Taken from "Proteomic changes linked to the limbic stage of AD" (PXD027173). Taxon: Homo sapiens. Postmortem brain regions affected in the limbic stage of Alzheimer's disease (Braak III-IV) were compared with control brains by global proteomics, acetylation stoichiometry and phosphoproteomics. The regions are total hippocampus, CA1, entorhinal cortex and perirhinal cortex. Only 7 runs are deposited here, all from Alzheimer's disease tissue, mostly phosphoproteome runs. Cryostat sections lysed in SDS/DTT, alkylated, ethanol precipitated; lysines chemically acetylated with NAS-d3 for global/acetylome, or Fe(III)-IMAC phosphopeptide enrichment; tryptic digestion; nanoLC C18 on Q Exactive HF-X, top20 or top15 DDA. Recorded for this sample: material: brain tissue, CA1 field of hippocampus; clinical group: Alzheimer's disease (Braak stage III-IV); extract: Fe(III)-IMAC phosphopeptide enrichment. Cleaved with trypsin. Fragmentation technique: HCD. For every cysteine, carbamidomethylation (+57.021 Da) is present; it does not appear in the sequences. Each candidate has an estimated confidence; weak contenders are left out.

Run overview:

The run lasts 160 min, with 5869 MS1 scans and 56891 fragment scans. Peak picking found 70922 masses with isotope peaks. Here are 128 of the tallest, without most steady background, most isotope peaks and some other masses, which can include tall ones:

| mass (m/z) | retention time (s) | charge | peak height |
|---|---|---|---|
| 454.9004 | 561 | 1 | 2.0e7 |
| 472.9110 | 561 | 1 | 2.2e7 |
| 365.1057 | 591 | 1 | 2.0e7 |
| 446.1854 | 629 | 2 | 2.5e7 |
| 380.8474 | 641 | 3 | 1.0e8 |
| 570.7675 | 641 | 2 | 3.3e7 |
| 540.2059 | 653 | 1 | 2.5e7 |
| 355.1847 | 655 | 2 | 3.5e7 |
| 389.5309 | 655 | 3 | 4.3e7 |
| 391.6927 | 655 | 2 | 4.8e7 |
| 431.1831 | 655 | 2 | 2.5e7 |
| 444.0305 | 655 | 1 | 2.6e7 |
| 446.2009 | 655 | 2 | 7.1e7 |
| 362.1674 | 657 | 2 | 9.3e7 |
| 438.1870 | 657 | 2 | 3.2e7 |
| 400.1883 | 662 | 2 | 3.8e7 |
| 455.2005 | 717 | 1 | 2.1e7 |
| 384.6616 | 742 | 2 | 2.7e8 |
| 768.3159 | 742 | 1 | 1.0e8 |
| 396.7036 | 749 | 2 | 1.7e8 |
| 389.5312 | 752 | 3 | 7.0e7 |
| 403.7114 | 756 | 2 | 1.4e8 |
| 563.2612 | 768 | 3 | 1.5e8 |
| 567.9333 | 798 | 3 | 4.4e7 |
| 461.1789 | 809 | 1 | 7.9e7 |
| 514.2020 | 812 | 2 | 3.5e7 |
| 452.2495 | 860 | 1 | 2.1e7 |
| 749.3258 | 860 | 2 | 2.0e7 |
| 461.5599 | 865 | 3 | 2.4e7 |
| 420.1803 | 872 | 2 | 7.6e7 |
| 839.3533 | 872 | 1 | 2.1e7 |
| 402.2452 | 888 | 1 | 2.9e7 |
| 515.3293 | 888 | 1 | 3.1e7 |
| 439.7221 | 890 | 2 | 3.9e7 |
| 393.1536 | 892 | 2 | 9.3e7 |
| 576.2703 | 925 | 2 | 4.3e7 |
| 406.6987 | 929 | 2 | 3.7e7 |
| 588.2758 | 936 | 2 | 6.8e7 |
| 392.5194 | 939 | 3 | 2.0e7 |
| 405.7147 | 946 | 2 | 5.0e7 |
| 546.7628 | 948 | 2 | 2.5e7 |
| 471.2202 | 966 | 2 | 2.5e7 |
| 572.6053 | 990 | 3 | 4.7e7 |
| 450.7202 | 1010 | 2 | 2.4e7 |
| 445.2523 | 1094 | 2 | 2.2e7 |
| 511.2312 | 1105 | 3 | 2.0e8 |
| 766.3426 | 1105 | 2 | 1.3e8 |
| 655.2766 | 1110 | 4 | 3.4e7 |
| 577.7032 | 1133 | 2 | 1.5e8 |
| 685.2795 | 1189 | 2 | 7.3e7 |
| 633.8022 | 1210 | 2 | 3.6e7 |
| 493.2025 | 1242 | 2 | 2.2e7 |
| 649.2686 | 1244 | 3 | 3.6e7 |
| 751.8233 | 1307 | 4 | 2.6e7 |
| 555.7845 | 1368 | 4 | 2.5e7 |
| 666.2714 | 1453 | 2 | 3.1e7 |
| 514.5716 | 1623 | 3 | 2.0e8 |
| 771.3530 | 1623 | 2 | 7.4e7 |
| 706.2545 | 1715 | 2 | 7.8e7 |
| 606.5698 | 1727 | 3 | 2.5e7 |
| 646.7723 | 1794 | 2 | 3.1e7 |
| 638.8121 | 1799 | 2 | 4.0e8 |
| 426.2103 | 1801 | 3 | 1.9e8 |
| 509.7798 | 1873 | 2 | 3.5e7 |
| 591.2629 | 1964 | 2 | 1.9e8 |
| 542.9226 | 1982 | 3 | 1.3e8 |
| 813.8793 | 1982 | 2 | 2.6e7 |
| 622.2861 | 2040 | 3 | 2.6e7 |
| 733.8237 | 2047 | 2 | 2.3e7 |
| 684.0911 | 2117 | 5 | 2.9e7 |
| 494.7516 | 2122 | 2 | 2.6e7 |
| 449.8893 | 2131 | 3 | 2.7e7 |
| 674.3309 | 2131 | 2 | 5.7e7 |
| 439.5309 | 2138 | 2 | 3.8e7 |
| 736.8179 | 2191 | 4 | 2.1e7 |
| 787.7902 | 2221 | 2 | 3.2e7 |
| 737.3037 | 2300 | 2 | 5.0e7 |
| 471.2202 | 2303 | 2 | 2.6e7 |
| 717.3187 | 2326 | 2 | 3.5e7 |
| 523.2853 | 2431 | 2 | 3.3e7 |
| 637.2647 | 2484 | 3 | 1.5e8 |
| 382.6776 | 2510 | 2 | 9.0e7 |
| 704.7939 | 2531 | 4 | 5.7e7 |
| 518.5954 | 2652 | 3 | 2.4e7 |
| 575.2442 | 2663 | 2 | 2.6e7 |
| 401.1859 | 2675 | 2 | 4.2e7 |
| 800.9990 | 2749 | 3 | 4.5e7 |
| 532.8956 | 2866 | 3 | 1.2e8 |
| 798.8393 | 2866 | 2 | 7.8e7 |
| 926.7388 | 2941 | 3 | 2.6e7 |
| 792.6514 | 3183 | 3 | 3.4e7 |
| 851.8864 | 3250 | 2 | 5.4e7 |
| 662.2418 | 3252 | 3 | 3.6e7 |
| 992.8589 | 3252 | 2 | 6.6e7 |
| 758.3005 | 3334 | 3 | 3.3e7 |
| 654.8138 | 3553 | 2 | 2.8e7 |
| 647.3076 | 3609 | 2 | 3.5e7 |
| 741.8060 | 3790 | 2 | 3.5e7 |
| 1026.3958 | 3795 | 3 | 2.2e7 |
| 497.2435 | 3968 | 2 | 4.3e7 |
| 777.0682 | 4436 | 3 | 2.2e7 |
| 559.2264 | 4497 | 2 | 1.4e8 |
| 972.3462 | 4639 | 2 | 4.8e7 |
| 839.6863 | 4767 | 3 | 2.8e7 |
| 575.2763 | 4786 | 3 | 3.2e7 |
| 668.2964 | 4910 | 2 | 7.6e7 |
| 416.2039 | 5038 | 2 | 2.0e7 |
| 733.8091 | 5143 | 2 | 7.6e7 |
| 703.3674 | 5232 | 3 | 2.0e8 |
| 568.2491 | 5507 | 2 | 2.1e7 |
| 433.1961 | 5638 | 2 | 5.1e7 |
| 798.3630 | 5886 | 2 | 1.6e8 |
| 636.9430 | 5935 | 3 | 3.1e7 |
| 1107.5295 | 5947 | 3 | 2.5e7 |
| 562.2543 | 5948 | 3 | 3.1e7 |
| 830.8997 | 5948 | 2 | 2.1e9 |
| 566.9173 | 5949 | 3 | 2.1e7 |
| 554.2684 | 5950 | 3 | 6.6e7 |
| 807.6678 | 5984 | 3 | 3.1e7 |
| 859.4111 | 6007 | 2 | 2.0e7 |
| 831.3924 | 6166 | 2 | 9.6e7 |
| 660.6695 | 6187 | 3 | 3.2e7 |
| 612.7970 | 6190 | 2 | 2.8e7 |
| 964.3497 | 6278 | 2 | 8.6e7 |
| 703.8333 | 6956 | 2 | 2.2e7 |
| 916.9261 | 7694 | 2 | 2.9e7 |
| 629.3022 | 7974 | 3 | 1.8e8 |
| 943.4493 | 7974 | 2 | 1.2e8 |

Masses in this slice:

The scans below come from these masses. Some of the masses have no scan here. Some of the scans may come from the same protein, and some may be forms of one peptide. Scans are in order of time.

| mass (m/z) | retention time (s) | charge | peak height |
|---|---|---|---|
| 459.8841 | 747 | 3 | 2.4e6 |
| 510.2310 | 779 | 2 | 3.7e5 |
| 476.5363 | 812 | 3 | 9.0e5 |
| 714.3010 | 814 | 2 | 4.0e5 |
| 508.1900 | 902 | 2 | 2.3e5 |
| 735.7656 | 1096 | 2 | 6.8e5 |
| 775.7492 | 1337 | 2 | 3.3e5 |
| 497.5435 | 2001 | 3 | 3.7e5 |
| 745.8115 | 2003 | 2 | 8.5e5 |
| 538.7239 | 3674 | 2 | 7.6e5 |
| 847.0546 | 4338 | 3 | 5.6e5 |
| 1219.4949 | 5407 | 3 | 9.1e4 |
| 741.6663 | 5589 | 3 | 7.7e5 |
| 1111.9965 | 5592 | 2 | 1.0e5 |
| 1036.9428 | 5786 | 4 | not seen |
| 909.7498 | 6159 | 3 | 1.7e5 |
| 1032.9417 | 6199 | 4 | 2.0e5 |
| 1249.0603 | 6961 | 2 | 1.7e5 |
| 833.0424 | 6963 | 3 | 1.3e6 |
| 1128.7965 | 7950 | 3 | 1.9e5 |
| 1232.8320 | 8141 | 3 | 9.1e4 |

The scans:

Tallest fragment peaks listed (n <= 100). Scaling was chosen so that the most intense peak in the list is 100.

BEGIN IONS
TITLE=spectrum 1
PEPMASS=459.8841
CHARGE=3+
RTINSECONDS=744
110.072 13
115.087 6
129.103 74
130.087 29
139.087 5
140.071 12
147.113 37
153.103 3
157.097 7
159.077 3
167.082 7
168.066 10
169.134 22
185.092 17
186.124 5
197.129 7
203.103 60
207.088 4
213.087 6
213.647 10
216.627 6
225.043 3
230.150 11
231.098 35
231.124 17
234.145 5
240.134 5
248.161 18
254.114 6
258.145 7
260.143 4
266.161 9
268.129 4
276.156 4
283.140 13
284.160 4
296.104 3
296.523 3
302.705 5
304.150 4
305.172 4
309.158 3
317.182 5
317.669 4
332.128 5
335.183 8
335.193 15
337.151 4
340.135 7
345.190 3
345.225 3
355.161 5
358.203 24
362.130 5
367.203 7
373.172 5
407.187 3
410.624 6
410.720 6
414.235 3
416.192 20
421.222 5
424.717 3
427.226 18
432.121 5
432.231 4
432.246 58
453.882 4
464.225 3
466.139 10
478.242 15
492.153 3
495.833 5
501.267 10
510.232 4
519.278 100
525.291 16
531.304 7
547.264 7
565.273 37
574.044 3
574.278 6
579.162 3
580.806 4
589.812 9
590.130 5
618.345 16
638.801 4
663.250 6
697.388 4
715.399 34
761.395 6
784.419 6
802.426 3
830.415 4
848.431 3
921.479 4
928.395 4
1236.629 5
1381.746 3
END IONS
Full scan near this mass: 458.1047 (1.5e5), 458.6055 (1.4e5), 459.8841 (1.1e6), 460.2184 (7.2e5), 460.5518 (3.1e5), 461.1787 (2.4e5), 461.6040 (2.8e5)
Call: TEKHS[Phospho]PVSPSTK 0.99
Source protein: Ankyrin-2 (ANK2, Q01484)
Assignments: 110.072 -> imm H, 129.103 -> y1-H2O, 130.087 -> y1-NH3, 147.113 -> y1, 157.097 -> SP-CO internal, 167.082 -> SP-H2O internal, 169.134 -> PV-CO internal, 185.092 -> SP internal, 197.129 -> PV internal, 203.103 -> a2, 213.087 -> b2-H2O, 216.627 -> y4++, 230.150 -> y2-H2O, 231.098 -> b2, 240.134 -> EK-H2O internal, 248.161 -> y2, 258.145 -> EK internal, 260.143 -> y5++, 266.161 -> KH internal, 283.140 -> b5-H3PO4++, 284.160 -> PVS internal, 317.182 -> y3-H2O, 332.128 -> b5++, 335.193 -> y3, 358.203 -> y7++, 373.172 -> SPST internal, 414.235 -> y4-H2O, 424.717 -> b8-H3PO4++, 427.226 -> prec-H3PO4+++, 432.246 -> y4, 453.882 -> prec-H2O+++, 478.242 -> b4-H2O, 501.267 -> y5-H2O, 510.232 -> y9++, 519.278 -> y5, 525.291 -> y10-H3PO4++, 565.273 -> b5-H3PO4, 574.278 -> y10++, 589.812 -> y11-H3PO4++, 618.345 -> y6, 638.801 -> y11++, 663.250 -> b5, 697.388 -> y7-H2O, 715.399 -> y7, 761.395 -> b7-H3PO4, 784.419 -> y8-H3PO4, 848.431 -> b8-H3PO4, 921.479 -> y9-H3PO4, 928.395 -> b8-H2O

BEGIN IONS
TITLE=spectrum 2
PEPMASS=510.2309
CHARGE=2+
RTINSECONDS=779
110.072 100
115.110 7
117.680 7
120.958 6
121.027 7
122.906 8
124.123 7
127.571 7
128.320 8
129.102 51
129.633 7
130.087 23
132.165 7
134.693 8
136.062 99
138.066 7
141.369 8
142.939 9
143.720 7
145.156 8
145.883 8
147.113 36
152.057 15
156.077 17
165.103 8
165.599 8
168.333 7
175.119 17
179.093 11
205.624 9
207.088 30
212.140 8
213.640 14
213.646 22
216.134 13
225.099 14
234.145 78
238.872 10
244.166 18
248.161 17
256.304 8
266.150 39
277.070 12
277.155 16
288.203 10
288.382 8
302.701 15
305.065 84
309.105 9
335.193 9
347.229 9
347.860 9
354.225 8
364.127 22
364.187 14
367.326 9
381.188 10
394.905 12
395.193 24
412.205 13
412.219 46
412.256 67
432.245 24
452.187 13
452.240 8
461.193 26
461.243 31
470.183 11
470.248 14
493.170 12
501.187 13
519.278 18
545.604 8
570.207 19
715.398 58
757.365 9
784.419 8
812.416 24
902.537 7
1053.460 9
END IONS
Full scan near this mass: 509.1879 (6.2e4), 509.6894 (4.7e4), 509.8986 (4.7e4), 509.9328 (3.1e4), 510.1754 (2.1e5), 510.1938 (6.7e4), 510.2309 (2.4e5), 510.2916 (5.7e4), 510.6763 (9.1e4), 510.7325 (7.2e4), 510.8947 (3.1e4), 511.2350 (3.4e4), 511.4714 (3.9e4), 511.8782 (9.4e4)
Compared with scan 1, this peptide measures about 358.18 Da lighter. Recurring here: scan 1's y1, y2, y3, y4, y5 and y7. Shifted by that mass: that scan's b5 to 305.065 (b2 here).
Call: HS[Phospho]PVSPSTK 0.99
Source protein: Ankyrin-2 (ANK2, Q01484)
Assignments: 110.072 -> imm H, 129.102 -> y1-H2O, 130.087 -> y1-NH3, 147.113 -> y1, 207.088 -> b2-H3PO4, 248.161 -> y2, 277.070 -> a2, 305.065 -> b2, 335.193 -> y3, 364.127 -> S[Phospho]PV internal, 432.245 -> y4, 461.243 -> prec-H3PO4++, 501.187 -> b4, 519.278 -> y5, 570.207 -> b5-H2O, 715.398 -> y7, 784.419 -> y8-H3PO4

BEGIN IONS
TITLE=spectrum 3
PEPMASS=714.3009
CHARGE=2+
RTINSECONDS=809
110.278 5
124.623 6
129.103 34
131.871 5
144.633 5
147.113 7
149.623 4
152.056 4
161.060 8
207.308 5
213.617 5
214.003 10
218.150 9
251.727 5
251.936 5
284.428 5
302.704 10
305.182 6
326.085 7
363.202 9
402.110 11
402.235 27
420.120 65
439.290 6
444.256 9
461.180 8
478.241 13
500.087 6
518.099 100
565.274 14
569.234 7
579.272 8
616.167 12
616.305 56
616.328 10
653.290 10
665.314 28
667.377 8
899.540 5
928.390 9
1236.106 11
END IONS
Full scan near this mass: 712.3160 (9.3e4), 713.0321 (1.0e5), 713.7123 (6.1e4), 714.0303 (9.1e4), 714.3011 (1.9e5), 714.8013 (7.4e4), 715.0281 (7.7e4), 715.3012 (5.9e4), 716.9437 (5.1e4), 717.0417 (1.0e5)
Call: TEKHS[Phospho]PVS[Phospho]PSAK 0.85; T[Phospho]EKHSPVS[Phospho]PSAK 0.15
The site of the modification is ambiguous.
Source protein: Ankyrin-2 (ANK2, Q01484)
Assignments (best match): 129.103 -> y1-H2O, 147.113 -> y1, 218.150 -> y2, 305.182 -> y3, 402.235 -> y4, 461.180 -> PVS[Phospho]P internal, 478.241 -> b4-H2O, 565.274 -> b5-H3PO4, 569.234 -> y5, 665.314 -> prec-H3PO4++, 667.377 -> y7-H3PO4, 928.390 -> b8-H3PO4

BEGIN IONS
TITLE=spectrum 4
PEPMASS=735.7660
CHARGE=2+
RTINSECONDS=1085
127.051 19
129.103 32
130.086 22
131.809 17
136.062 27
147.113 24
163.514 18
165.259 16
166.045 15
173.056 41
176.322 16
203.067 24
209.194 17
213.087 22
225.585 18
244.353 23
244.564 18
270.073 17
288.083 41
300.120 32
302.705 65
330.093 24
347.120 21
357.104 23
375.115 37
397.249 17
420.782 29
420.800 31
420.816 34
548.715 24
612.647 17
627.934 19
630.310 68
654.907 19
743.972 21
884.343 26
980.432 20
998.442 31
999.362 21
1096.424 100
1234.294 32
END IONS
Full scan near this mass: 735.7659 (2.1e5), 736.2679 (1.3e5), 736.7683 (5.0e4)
Call: GDDSPDSS[Phospho]PEEQK 0.75; GDDSPDS[Phospho]SPEEQK 0.20
The site of the modification is ambiguous.
Source protein: Ankyrin-2 (ANK2, Q01484)
Assignments (best match): 129.103 -> y1-H2O, 130.086 -> y1-NH3, 147.113 -> y1, 173.056 -> b2, 203.067 -> DS internal, 213.087 -> PD internal, 270.073 -> b3-H2O, 288.083 -> b3, 300.120 -> DSP internal, 347.120 -> a4, 357.104 -> b4-H2O, 375.115 -> b4, 548.715 -> y9++, 630.310 -> y5, 884.343 -> y7, 998.442 -> y9-H3PO4, 999.362 -> y8, 1096.424 -> y9

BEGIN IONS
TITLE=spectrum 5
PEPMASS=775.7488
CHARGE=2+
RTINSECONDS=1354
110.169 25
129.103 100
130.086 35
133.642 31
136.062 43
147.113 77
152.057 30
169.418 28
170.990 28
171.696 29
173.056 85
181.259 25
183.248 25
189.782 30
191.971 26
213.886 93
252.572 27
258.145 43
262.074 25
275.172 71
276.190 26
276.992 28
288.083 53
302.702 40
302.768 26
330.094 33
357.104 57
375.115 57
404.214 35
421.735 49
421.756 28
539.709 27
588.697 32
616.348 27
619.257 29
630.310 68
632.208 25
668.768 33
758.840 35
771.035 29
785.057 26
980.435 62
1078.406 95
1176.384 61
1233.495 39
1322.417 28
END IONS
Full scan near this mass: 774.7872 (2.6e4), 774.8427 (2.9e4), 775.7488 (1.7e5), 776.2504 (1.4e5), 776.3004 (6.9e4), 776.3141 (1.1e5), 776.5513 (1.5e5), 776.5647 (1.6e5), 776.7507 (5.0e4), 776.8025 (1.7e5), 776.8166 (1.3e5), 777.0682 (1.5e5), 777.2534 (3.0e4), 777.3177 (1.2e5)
Call: GDDSPDS[Phospho]S[Phospho]PEEQK 0.99
Source protein: Ankyrin-2 (ANK2, Q01484)
Assignments: 129.103 -> y1-H2O, 130.086 -> y1-NH3, 147.113 -> y1, 173.056 -> b2, 258.145 -> y2-NH3, 275.172 -> y2, 288.083 -> b3, 357.104 -> b4-H2O, 375.115 -> b4, 404.214 -> y3, 539.709 -> y9-H3PO4++, 588.697 -> y9++, 630.310 -> y5, 632.208 -> y10++, 1078.406 -> y9-H3PO4, 1176.384 -> y9

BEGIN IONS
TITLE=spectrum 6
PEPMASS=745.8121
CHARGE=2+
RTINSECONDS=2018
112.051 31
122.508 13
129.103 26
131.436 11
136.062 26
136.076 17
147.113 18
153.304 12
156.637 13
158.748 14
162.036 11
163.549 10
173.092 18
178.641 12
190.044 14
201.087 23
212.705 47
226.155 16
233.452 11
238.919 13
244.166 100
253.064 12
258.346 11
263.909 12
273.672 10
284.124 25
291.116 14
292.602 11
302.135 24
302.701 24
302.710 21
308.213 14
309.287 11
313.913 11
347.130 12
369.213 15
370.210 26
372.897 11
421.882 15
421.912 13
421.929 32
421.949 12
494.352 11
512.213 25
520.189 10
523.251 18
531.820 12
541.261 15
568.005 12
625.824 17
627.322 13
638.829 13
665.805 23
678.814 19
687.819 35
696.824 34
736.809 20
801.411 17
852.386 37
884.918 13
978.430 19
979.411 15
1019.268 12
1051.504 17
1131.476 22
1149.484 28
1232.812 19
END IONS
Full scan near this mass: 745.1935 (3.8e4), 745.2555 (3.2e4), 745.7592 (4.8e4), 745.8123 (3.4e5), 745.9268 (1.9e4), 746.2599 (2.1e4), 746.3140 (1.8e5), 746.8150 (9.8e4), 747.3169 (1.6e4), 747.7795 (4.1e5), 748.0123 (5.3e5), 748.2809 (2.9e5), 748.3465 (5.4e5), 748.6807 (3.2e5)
Call: EATLGS[Phospho]PKDTS[Phospho]PK 0.95; EATLGS[Phospho]PKDT[Phospho]SPK 0.05
The site of the modification is ambiguous.
Source protein: Ankyrin-2 (ANK2, Q01484)
Assignments (best match): 129.103 -> y1-H2O, 147.113 -> y1, 173.092 -> a2, 201.087 -> b2, 226.155 -> y2-H2O, 244.166 -> y2, 284.124 -> b3-H2O, 302.135 -> b3, 512.213 -> y4, 541.261 -> b6-H3PO4, 696.824 -> prec-H3PO4++, 736.809 -> prec-H2O++, 852.386 -> y7, 978.430 -> y9-H3PO4, 979.411 -> b9, 1149.484 -> b11-H3PO4

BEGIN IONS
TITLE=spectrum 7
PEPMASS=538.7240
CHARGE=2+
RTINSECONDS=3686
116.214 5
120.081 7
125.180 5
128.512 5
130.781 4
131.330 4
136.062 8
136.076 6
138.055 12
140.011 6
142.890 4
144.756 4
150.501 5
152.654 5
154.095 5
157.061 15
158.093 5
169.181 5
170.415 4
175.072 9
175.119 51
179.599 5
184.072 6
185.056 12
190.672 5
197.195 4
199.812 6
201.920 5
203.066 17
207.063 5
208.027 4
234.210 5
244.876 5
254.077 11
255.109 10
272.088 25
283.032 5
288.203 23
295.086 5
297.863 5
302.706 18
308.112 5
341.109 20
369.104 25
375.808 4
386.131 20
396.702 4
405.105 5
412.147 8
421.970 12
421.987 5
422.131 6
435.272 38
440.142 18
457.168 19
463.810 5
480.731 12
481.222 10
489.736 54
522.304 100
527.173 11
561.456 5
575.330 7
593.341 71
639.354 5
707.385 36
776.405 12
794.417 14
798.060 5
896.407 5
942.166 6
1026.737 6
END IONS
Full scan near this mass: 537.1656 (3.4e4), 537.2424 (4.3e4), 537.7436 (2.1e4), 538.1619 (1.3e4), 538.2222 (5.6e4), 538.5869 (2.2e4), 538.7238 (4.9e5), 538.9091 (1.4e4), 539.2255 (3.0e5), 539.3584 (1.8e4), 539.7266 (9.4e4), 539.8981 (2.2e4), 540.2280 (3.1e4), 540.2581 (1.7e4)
Call: S[Phospho]DSNASFLR 0.75; SDS[Phospho]NASFLR 0.25
The site of the modification is ambiguous.
Source protein: Ankyrin-2 (ANK2, Q01484)
Assignments (best match): 120.081 -> imm F, 140.011 -> a1, 158.093 -> y1-NH3, 175.072 -> DS-CO internal, 175.119 -> y1, 185.056 -> b2-H3PO4, 203.066 -> DS internal, 272.088 -> b3-H3PO4, 283.032 -> b2, 288.203 -> y2, 386.131 -> b4-H3PO4, 435.272 -> y3, 457.168 -> b5-H3PO4, 489.736 -> prec-H3PO4++, 522.304 -> y4, 575.330 -> y5-H2O, 593.341 -> y5, 707.385 -> y6, 776.405 -> y7-H2O, 794.417 -> y7

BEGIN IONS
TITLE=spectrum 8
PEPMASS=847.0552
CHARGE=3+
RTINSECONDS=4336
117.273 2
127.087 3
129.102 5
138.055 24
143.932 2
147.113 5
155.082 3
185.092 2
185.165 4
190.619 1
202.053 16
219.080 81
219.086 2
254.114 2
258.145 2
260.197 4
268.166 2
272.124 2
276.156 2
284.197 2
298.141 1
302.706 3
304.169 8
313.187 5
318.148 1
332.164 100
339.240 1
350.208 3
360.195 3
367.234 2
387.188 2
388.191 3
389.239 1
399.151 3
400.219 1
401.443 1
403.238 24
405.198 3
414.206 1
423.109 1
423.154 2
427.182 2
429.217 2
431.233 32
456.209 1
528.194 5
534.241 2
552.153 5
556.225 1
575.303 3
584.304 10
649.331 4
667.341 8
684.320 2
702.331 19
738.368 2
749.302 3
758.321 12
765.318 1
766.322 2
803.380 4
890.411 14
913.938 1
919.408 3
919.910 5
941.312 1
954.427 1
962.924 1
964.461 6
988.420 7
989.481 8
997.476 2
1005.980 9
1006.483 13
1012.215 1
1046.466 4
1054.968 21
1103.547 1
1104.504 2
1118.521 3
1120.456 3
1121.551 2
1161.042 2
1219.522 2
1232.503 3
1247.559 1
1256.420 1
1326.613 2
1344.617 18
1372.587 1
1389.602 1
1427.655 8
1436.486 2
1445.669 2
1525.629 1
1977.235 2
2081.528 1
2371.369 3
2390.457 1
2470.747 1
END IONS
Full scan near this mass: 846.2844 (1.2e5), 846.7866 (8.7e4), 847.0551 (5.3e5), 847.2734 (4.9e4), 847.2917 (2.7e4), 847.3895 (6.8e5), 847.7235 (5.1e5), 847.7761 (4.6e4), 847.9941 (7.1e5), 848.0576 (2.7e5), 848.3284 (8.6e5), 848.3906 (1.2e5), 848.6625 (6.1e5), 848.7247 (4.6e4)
Call: AM[Oxidation]IVPSSPSKT[Phospho]PEEVSTPAEEEK 0.55; AM[Oxidation]IVPSSPS[Phospho]KTPEEVSTPAEEEK 0.20; AM[Oxidation]IVPSS[Phospho]PSKTPEEVSTPAEEEK 0.20
The site of the modification is ambiguous.
Source protein: Ankyrin-2 (ANK2, Q01484)
Assignments (best match): 129.102 -> y1-H2O, 147.113 -> y1, 155.082 -> b2-CH4SO, 185.092 -> PS internal, 219.080 -> b2, 254.114 -> PSS-H2O internal, 258.145 -> y2-H2O, 268.166 -> b3-CH4SO, 272.124 -> PSS internal, 276.156 -> y2, 298.141 -> PAE internal, 304.169 -> a3, 313.187 -> PSK internal, 332.164 -> b3, 360.195 -> M[Oxidation]IV internal, 367.234 -> b4-CH4SO, 387.188 -> y3-H2O, 400.219 -> SPSK internal, 403.238 -> a4, 405.198 -> y3, 427.182 -> PAEE internal, 431.233 -> b4, 456.209 -> PSSPS internal, 534.241 -> y4, 556.225 -> PAEEE internal, 584.304 -> PSSPSK internal, 684.320 -> y6-H2O, 702.331 -> y6, 803.380 -> y7, 890.411 -> y8, 913.938 -> y17-H3PO4++, 962.924 -> y17++, 989.481 -> y9, 1005.980 -> y19-H3PO4++, 1006.483 -> y19-H3PO4++ isotope, 1054.968 -> y19++, 1104.504 -> y20++, 1118.521 -> y10, 1161.042 -> y21++, 1247.559 -> y11, 1326.613 -> y12-H2O, 1344.617 -> y12, 1427.655 -> y13-H3PO4, 1525.629 -> y13

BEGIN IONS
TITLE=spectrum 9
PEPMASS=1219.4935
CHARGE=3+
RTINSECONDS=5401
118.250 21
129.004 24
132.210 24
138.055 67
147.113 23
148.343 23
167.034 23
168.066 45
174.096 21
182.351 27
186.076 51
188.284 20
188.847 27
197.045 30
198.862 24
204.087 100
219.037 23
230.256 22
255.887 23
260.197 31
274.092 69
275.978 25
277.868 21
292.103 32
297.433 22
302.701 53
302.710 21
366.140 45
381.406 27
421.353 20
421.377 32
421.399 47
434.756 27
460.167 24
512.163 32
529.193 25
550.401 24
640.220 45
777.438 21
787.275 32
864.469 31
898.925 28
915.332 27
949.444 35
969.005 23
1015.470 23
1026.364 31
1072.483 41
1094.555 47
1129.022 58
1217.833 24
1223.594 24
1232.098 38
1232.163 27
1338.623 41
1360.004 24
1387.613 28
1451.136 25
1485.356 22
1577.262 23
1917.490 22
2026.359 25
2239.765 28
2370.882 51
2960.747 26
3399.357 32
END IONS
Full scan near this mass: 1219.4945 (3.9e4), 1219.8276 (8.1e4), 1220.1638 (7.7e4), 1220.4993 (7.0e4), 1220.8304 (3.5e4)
Call: ESES[Phospho]DQEQEEEIDMTSEKNDETESTETSVLK 0.55; ES[Phospho]ESDQEQEEEIDMTSEKNDETESTETSVLK 0.35
The site of the modification is ambiguous.
Source protein: Ankyrin-2 (ANK2, Q01484)
Assignments (best match): 147.113 -> y1, 260.197 -> y2, 460.167 -> NDET internal, 777.438 -> y7, 787.275 -> b7-H3PO4, 864.469 -> y8, 898.925 -> y16++, 915.332 -> b8-H3PO4, 949.444 -> y17++, 1072.483 -> y19++, 1094.555 -> y10, 1129.022 -> y20++, 1223.594 -> y11, 1338.623 -> y12, 1451.136 -> y25++

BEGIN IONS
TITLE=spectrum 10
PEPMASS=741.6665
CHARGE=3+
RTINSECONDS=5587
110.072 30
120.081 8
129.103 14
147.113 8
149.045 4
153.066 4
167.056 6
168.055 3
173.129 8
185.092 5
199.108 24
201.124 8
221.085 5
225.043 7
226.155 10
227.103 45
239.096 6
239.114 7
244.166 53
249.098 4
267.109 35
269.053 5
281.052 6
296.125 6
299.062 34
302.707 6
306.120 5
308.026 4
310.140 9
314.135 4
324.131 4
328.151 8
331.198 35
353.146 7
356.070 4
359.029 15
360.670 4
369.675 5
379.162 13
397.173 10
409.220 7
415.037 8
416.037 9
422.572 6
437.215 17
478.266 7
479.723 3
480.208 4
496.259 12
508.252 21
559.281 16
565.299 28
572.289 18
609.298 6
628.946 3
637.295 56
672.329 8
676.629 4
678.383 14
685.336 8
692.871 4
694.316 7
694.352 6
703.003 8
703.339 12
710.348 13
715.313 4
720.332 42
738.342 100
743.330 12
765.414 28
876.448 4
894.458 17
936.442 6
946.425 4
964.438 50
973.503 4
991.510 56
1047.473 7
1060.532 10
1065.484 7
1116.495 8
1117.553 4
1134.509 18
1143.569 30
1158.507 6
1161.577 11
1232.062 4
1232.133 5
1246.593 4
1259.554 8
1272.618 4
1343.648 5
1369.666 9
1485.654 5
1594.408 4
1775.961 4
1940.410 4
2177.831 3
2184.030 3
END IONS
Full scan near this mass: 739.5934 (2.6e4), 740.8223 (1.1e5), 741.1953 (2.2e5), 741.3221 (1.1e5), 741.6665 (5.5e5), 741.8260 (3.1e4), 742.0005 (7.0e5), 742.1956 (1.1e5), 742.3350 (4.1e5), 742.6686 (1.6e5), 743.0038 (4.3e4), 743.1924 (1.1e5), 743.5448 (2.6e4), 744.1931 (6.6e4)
Call: HEGLAETPETS[Phospho]PESLSFSPK 0.99
Source protein: Ankyrin-2 (ANK2, Q01484)
Assignments: 110.072 -> imm H, 120.081 -> imm F, 129.103 -> y1-H2O, 147.113 -> y1, 173.129 -> SL-CO internal, 185.092 -> SP internal, 199.108 -> TP internal, 201.124 -> SL internal, 226.155 -> y2-H2O, 227.103 -> PE internal, 239.114 -> a2, 244.166 -> y2, 249.098 -> b2-H2O, 267.109 -> b2, 269.053 -> TS[Phospho] internal, 296.125 -> PES-H2O internal, 306.120 -> b3-H2O, 310.140 -> ETP-H2O internal, 314.135 -> PES internal, 324.131 -> b3, 328.151 -> ETP internal, 331.198 -> y3, 360.670 -> b7-H2O++, 369.675 -> b7++, 409.220 -> a4, 437.215 -> b4, 478.266 -> y4, 496.259 -> y9++, 508.252 -> b5, 565.299 -> y5, 609.298 -> a6, 637.295 -> b6, 678.383 -> y6, 710.348 -> a7, 720.332 -> b7-H2O, 738.342 -> b7, 743.330 -> y13++, 765.414 -> y7, 876.448 -> y8-H2O, 894.458 -> y8, 936.442 -> a9, 946.425 -> b9-H2O, 964.438 -> b9, 973.503 -> y9-H2O, 991.510 -> y9, 1047.473 -> b10-H2O, 1060.532 -> y10-H3PO4, 1065.484 -> b10, 1134.509 -> b11-H3PO4, 1158.507 -> y10, 1161.577 -> y11-H3PO4, 1259.554 -> y11, 1485.654 -> y13

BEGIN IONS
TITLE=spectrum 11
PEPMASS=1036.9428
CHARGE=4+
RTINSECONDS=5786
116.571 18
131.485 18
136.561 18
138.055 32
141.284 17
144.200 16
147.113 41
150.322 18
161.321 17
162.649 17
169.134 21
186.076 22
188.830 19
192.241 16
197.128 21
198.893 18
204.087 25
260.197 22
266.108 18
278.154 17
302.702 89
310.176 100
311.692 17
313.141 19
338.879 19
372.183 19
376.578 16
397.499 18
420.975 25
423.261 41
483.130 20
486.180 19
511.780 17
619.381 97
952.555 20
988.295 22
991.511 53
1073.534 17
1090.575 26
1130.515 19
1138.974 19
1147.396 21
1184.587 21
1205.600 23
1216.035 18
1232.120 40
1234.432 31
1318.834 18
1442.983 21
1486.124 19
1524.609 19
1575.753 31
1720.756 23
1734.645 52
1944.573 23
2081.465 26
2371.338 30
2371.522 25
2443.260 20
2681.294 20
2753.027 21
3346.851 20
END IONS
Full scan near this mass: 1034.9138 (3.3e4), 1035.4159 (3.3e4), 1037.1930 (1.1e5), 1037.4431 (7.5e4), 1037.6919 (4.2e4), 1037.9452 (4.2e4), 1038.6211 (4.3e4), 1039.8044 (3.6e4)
Call: ICDGHGCEAM[Oxidation]SPSSSAAPVSSGLQS[Phospho]PTGDDVDEQPVIYK 0.60; ICDGHGCEAM[Oxidation]SPSSSAAPVS[Phospho]SGLQSPTGDDVDEQPVIYK 0.15; ICDGHGCEAM[Oxidation]SPSSSAAPVSS[Phospho]GLQSPTGDDVDEQPVIYK 0.15; other 0.10
The site of the modification is ambiguous.
Source protein: Ankyrin-2 (ANK2, Q01484)
Assignments (best match): 147.113 -> y1, 310.176 -> y2, 423.261 -> y3, 486.180 -> PTGDD internal, 619.381 -> y5, 991.511 -> y8, 1090.575 -> y9, 1147.396 -> b10, 1205.600 -> y10, 1234.432 -> b11, 1575.753 -> y14, 1734.645 -> b17

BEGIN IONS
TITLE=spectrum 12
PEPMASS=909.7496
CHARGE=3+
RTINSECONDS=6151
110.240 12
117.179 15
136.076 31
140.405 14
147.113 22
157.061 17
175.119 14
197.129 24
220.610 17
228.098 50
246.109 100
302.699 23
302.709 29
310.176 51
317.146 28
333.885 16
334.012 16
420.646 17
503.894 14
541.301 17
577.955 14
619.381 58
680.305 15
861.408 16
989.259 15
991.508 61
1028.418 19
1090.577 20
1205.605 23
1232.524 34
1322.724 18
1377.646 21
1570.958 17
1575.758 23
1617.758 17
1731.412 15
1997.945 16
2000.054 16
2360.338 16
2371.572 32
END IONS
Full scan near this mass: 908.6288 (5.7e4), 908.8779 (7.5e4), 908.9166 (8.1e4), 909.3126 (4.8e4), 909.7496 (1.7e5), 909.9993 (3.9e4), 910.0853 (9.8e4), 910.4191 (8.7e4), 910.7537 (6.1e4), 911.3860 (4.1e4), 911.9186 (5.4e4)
Call: SSAAPVSSGLQS[Phospho]PTGDDVDEQPVIYK 0.55; SSAAPVS[Phospho]SGLQSPTGDDVDEQPVIYK 0.15; SSAAPVSS[Phospho]GLQSPTGDDVDEQPVIYK 0.15
The site of the modification is ambiguous.
Source protein: Ankyrin-2 (ANK2, Q01484)
Assignments (best match): 136.076 -> imm Y, 147.113 -> y1, 157.061 -> b2-H2O, 197.129 -> PV internal, 228.098 -> b3-H2O, 246.109 -> b3, 310.176 -> y2, 317.146 -> b4, 541.301 -> PVSSGL internal, 619.381 -> y5, 991.508 -> y8, 1090.577 -> y9, 1205.605 -> y10, 1232.524 -> b13-NH3, 1377.646 -> y12, 1575.758 -> y14

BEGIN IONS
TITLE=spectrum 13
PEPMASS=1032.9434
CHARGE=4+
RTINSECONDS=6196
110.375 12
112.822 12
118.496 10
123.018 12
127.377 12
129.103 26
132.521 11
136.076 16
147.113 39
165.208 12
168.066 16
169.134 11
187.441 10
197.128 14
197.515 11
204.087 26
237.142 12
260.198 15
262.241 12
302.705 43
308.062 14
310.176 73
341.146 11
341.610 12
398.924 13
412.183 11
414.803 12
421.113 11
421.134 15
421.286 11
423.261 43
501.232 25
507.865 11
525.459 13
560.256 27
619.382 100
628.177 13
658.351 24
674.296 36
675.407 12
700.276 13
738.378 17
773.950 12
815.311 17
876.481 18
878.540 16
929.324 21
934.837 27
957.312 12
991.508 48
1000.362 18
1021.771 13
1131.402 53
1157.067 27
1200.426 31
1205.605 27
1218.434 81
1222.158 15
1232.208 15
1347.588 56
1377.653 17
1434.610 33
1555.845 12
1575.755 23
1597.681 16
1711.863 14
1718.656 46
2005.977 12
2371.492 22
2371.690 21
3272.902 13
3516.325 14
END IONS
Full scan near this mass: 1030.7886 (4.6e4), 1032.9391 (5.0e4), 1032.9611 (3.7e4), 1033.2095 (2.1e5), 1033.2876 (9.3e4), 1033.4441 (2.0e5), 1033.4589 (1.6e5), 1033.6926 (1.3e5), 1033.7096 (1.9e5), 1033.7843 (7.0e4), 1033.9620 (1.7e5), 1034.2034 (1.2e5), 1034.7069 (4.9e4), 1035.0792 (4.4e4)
Call: ICDGHGCEAMSPSSSAAPVSSGLQS[Phospho]PTGDDVDEQPVIYK 0.55; ICDGHGCEAMSPSSSAAPVS[Phospho]SGLQSPTGDDVDEQPVIYK 0.15; ICDGHGCEAMSPSSSAAPVSS[Phospho]GLQSPTGDDVDEQPVIYK 0.15; other 0.15
The site of the modification is ambiguous.
Source protein: Ankyrin-2 (ANK2, Q01484)
Assignments (best match): 129.103 -> y1-H2O, 136.076 -> imm Y, 147.113 -> y1, 169.134 -> PV-CO internal, 197.128 -> PV internal, 310.176 -> y2, 423.261 -> y3, 501.232 -> PSSSAA internal, 619.382 -> y5, 815.311 -> b16-H2O++, 876.481 -> y7, 929.324 -> b8, 991.508 -> y8, 1000.362 -> b9, 1131.402 -> b10, 1157.067 -> y22-H3PO4++, 1200.426 -> b11-H2O, 1205.605 -> y10, 1218.434 -> b11, 1377.653 -> y12, 1575.755 -> y14, 1718.656 -> b17

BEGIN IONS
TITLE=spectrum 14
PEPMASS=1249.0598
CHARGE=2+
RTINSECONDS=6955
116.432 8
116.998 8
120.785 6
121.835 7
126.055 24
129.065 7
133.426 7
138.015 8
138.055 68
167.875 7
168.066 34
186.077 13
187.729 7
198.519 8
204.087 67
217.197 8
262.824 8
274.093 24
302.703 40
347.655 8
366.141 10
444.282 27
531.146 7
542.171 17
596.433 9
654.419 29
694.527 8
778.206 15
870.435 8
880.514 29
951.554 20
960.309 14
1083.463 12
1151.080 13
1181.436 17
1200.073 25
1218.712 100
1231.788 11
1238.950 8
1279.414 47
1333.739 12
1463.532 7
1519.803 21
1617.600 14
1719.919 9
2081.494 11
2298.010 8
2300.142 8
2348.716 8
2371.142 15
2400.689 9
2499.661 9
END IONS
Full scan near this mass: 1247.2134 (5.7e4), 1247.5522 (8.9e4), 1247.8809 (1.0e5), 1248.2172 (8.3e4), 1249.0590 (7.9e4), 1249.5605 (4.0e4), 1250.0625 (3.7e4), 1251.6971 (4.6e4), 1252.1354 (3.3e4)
Call: KGS[Phospho]S[Phospho]EESLGEDPGLAPEPLPTVK 0.90
Source protein: Ankyrin-2 (ANK2, Q01484)
Assignments: 444.282 -> y4, 654.419 -> y6, 778.206 -> b6, 880.514 -> y8, 951.554 -> y9, 960.309 -> b8-H2O, 1181.436 -> b11-H3PO4, 1200.073 -> prec-H3PO4++, 1218.712 -> y12, 1279.414 -> b11, 1333.739 -> y13, 1519.803 -> y15, 1617.600 -> b15, 1719.919 -> y17

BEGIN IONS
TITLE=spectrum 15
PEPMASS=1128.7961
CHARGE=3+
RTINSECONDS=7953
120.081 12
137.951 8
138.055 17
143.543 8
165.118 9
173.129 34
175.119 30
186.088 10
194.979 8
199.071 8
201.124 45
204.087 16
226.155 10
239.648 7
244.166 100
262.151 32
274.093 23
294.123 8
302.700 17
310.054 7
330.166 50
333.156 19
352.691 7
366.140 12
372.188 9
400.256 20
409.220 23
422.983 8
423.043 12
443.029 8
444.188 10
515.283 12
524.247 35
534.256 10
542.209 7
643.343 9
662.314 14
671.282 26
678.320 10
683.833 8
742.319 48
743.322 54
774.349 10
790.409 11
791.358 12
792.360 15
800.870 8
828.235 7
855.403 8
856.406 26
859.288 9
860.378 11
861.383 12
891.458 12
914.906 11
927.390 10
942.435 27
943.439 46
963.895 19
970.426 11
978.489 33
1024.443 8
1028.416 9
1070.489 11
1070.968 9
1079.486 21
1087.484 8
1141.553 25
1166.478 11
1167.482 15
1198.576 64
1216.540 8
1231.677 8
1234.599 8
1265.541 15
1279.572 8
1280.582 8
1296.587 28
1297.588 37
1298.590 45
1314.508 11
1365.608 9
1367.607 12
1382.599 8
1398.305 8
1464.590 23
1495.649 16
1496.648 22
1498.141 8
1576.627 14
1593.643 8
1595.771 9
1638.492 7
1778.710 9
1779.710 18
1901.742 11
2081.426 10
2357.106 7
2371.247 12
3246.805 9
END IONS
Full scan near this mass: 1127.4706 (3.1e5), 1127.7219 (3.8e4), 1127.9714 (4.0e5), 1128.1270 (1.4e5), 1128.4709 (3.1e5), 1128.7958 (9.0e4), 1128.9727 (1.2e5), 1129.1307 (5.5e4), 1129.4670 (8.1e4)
Call: ESETCDHPPIVS[Phospho]EEDIS[Phospho]VGYSTFQDGVPK via the M+2 peak 0.90
Source protein: Ankyrin-2 (ANK2, Q01484)
Assignments: 120.081 -> imm F, 199.071 -> b2-H2O, 226.155 -> y2-H2O, 244.166 -> y2, 400.256 -> y4, 515.283 -> y5, 643.343 -> y6, 683.833 -> y13-H3PO4++, 790.409 -> y7, 859.288 -> b7, 891.458 -> y8, 978.489 -> y9, 1141.553 -> y10, 1166.478 -> b10, 1167.482 -> b10 isotope, 1198.576 -> y11, 1265.541 -> b11

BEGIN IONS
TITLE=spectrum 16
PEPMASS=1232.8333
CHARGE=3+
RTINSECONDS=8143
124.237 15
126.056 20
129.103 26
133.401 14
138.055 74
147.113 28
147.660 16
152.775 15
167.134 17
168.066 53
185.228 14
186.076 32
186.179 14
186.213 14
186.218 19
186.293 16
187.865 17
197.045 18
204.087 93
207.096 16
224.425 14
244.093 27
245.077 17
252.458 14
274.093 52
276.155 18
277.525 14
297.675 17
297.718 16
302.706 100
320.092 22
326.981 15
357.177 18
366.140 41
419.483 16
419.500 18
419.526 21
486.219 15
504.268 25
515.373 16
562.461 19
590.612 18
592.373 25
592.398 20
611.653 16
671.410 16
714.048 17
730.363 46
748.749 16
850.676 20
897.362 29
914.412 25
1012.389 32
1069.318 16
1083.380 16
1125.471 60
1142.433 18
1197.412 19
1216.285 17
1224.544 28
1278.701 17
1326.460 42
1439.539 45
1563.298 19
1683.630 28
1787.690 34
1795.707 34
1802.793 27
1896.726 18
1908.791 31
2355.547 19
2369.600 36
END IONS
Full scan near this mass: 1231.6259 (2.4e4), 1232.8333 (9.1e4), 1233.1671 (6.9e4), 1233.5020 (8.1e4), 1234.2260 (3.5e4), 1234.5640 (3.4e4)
Call: EHFCDYTEDELNEILN[Deamidated]GM[Oxidation]DEVLDS[Phospho]PEDLEK via the M+1 peak 0.90
Source protein: Ankyrin-2 (ANK2, Q01484)
Assignments: 129.103 -> y1-H2O, 147.113 -> y1, 276.155 -> y2, 320.092 -> N[Deamidated]GM[Oxidation] internal, 357.177 -> ELN internal, 486.219 -> ELNE internal, 504.268 -> y4, 730.363 -> y6, 897.362 -> y7, 914.412 -> y8-H3PO4, 1012.389 -> y8, 1125.471 -> y9, 1197.412 -> b9, 1224.544 -> y10, 1326.460 -> b10, 1439.539 -> b11, 1787.690 -> y15, 1795.707 -> b14, 1802.793 -> y16-H3PO4, 1908.791 -> b15

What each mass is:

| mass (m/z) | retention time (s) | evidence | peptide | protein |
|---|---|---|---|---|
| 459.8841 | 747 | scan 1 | TEKHS[Phospho]PVSPSTK | ANK2 |
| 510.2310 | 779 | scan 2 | HS[Phospho]PVSPSTK | ANK2 |
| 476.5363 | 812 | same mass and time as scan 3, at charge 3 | TEKHS[Phospho]PVS[Phospho]PSAK (site uncertain) | ANK2 |
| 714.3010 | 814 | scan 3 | TEKHS[Phospho]PVS[Phospho]PSAK (site uncertain) | ANK2 |
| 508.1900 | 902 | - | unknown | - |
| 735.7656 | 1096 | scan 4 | GDDSPDSS[Phospho]PEEQK (site uncertain) | ANK2 |
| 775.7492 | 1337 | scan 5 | GDDSPDS[Phospho]S[Phospho]PEEQK | ANK2 |
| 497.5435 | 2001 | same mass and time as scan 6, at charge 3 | EATLGS[Phospho]PKDTS[Phospho]PK (site uncertain) | ANK2 |
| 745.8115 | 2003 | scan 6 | EATLGS[Phospho]PKDTS[Phospho]PK (site uncertain) | ANK2 |
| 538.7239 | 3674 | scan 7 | S[Phospho]DSNASFLR (site uncertain) | ANK2 |
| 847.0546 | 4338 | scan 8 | AM[Oxidation]IVPSSPSKT[Phospho]PEEVSTPAEEEK (site uncertain) | ANK2 |
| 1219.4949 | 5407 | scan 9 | ESES[Phospho]DQEQEEEIDMTSEKNDETESTETSVLK (site uncertain) | ANK2 |
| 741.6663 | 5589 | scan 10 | HEGLAETPETS[Phospho]PESLSFSPK | ANK2 |
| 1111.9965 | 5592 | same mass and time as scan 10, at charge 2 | HEGLAETPETS[Phospho]PESLSFSPK | ANK2 |
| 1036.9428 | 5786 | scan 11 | ICDGHGCEAM[Oxidation]SPSSSAAPVSSGLQS[Phospho]PTGDDVDEQPVIYK (site uncertain) | ANK2 |
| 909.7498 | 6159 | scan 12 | SSAAPVSSGLQS[Phospho]PTGDDVDEQPVIYK (site uncertain) | ANK2 |
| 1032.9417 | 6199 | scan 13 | ICDGHGCEAMSPSSSAAPVSSGLQS[Phospho]PTGDDVDEQPVIYK (site uncertain) | ANK2 |
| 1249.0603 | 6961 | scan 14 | KGS[Phospho]S[Phospho]EESLGEDPGLAPEPLPTVK | ANK2 |
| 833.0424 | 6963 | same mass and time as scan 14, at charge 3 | KGS[Phospho]S[Phospho]EESLGEDPGLAPEPLPTVK | ANK2 |
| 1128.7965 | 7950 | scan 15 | ESETCDHPPIVS[Phospho]EEDIS[Phospho]VGYSTFQDGVPK via the M+2 peak | ANK2 |
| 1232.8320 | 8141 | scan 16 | EHFCDYTEDELNEILN[Deamidated]GM[Oxidation]DEVLDS[Phospho]PEDLEK via the M+1 peak | ANK2 |

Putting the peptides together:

- Scans 1, 2, 3, 4, 5, 6, 7, 8, 9, 10, 11, 12, 13, 14, 15 and 16: 14 peptides of Ankyrin-2 (ANK2, Q01484). These scans cover residues 29-37, 1107-1136, 1458-1488, 1730-1752, 1851-1862, 1875-1886, 2233-2252, 2310-2322, 2771-2809, 3270-3282, 3702-3730 and 3787-3809 of its 3957 residues.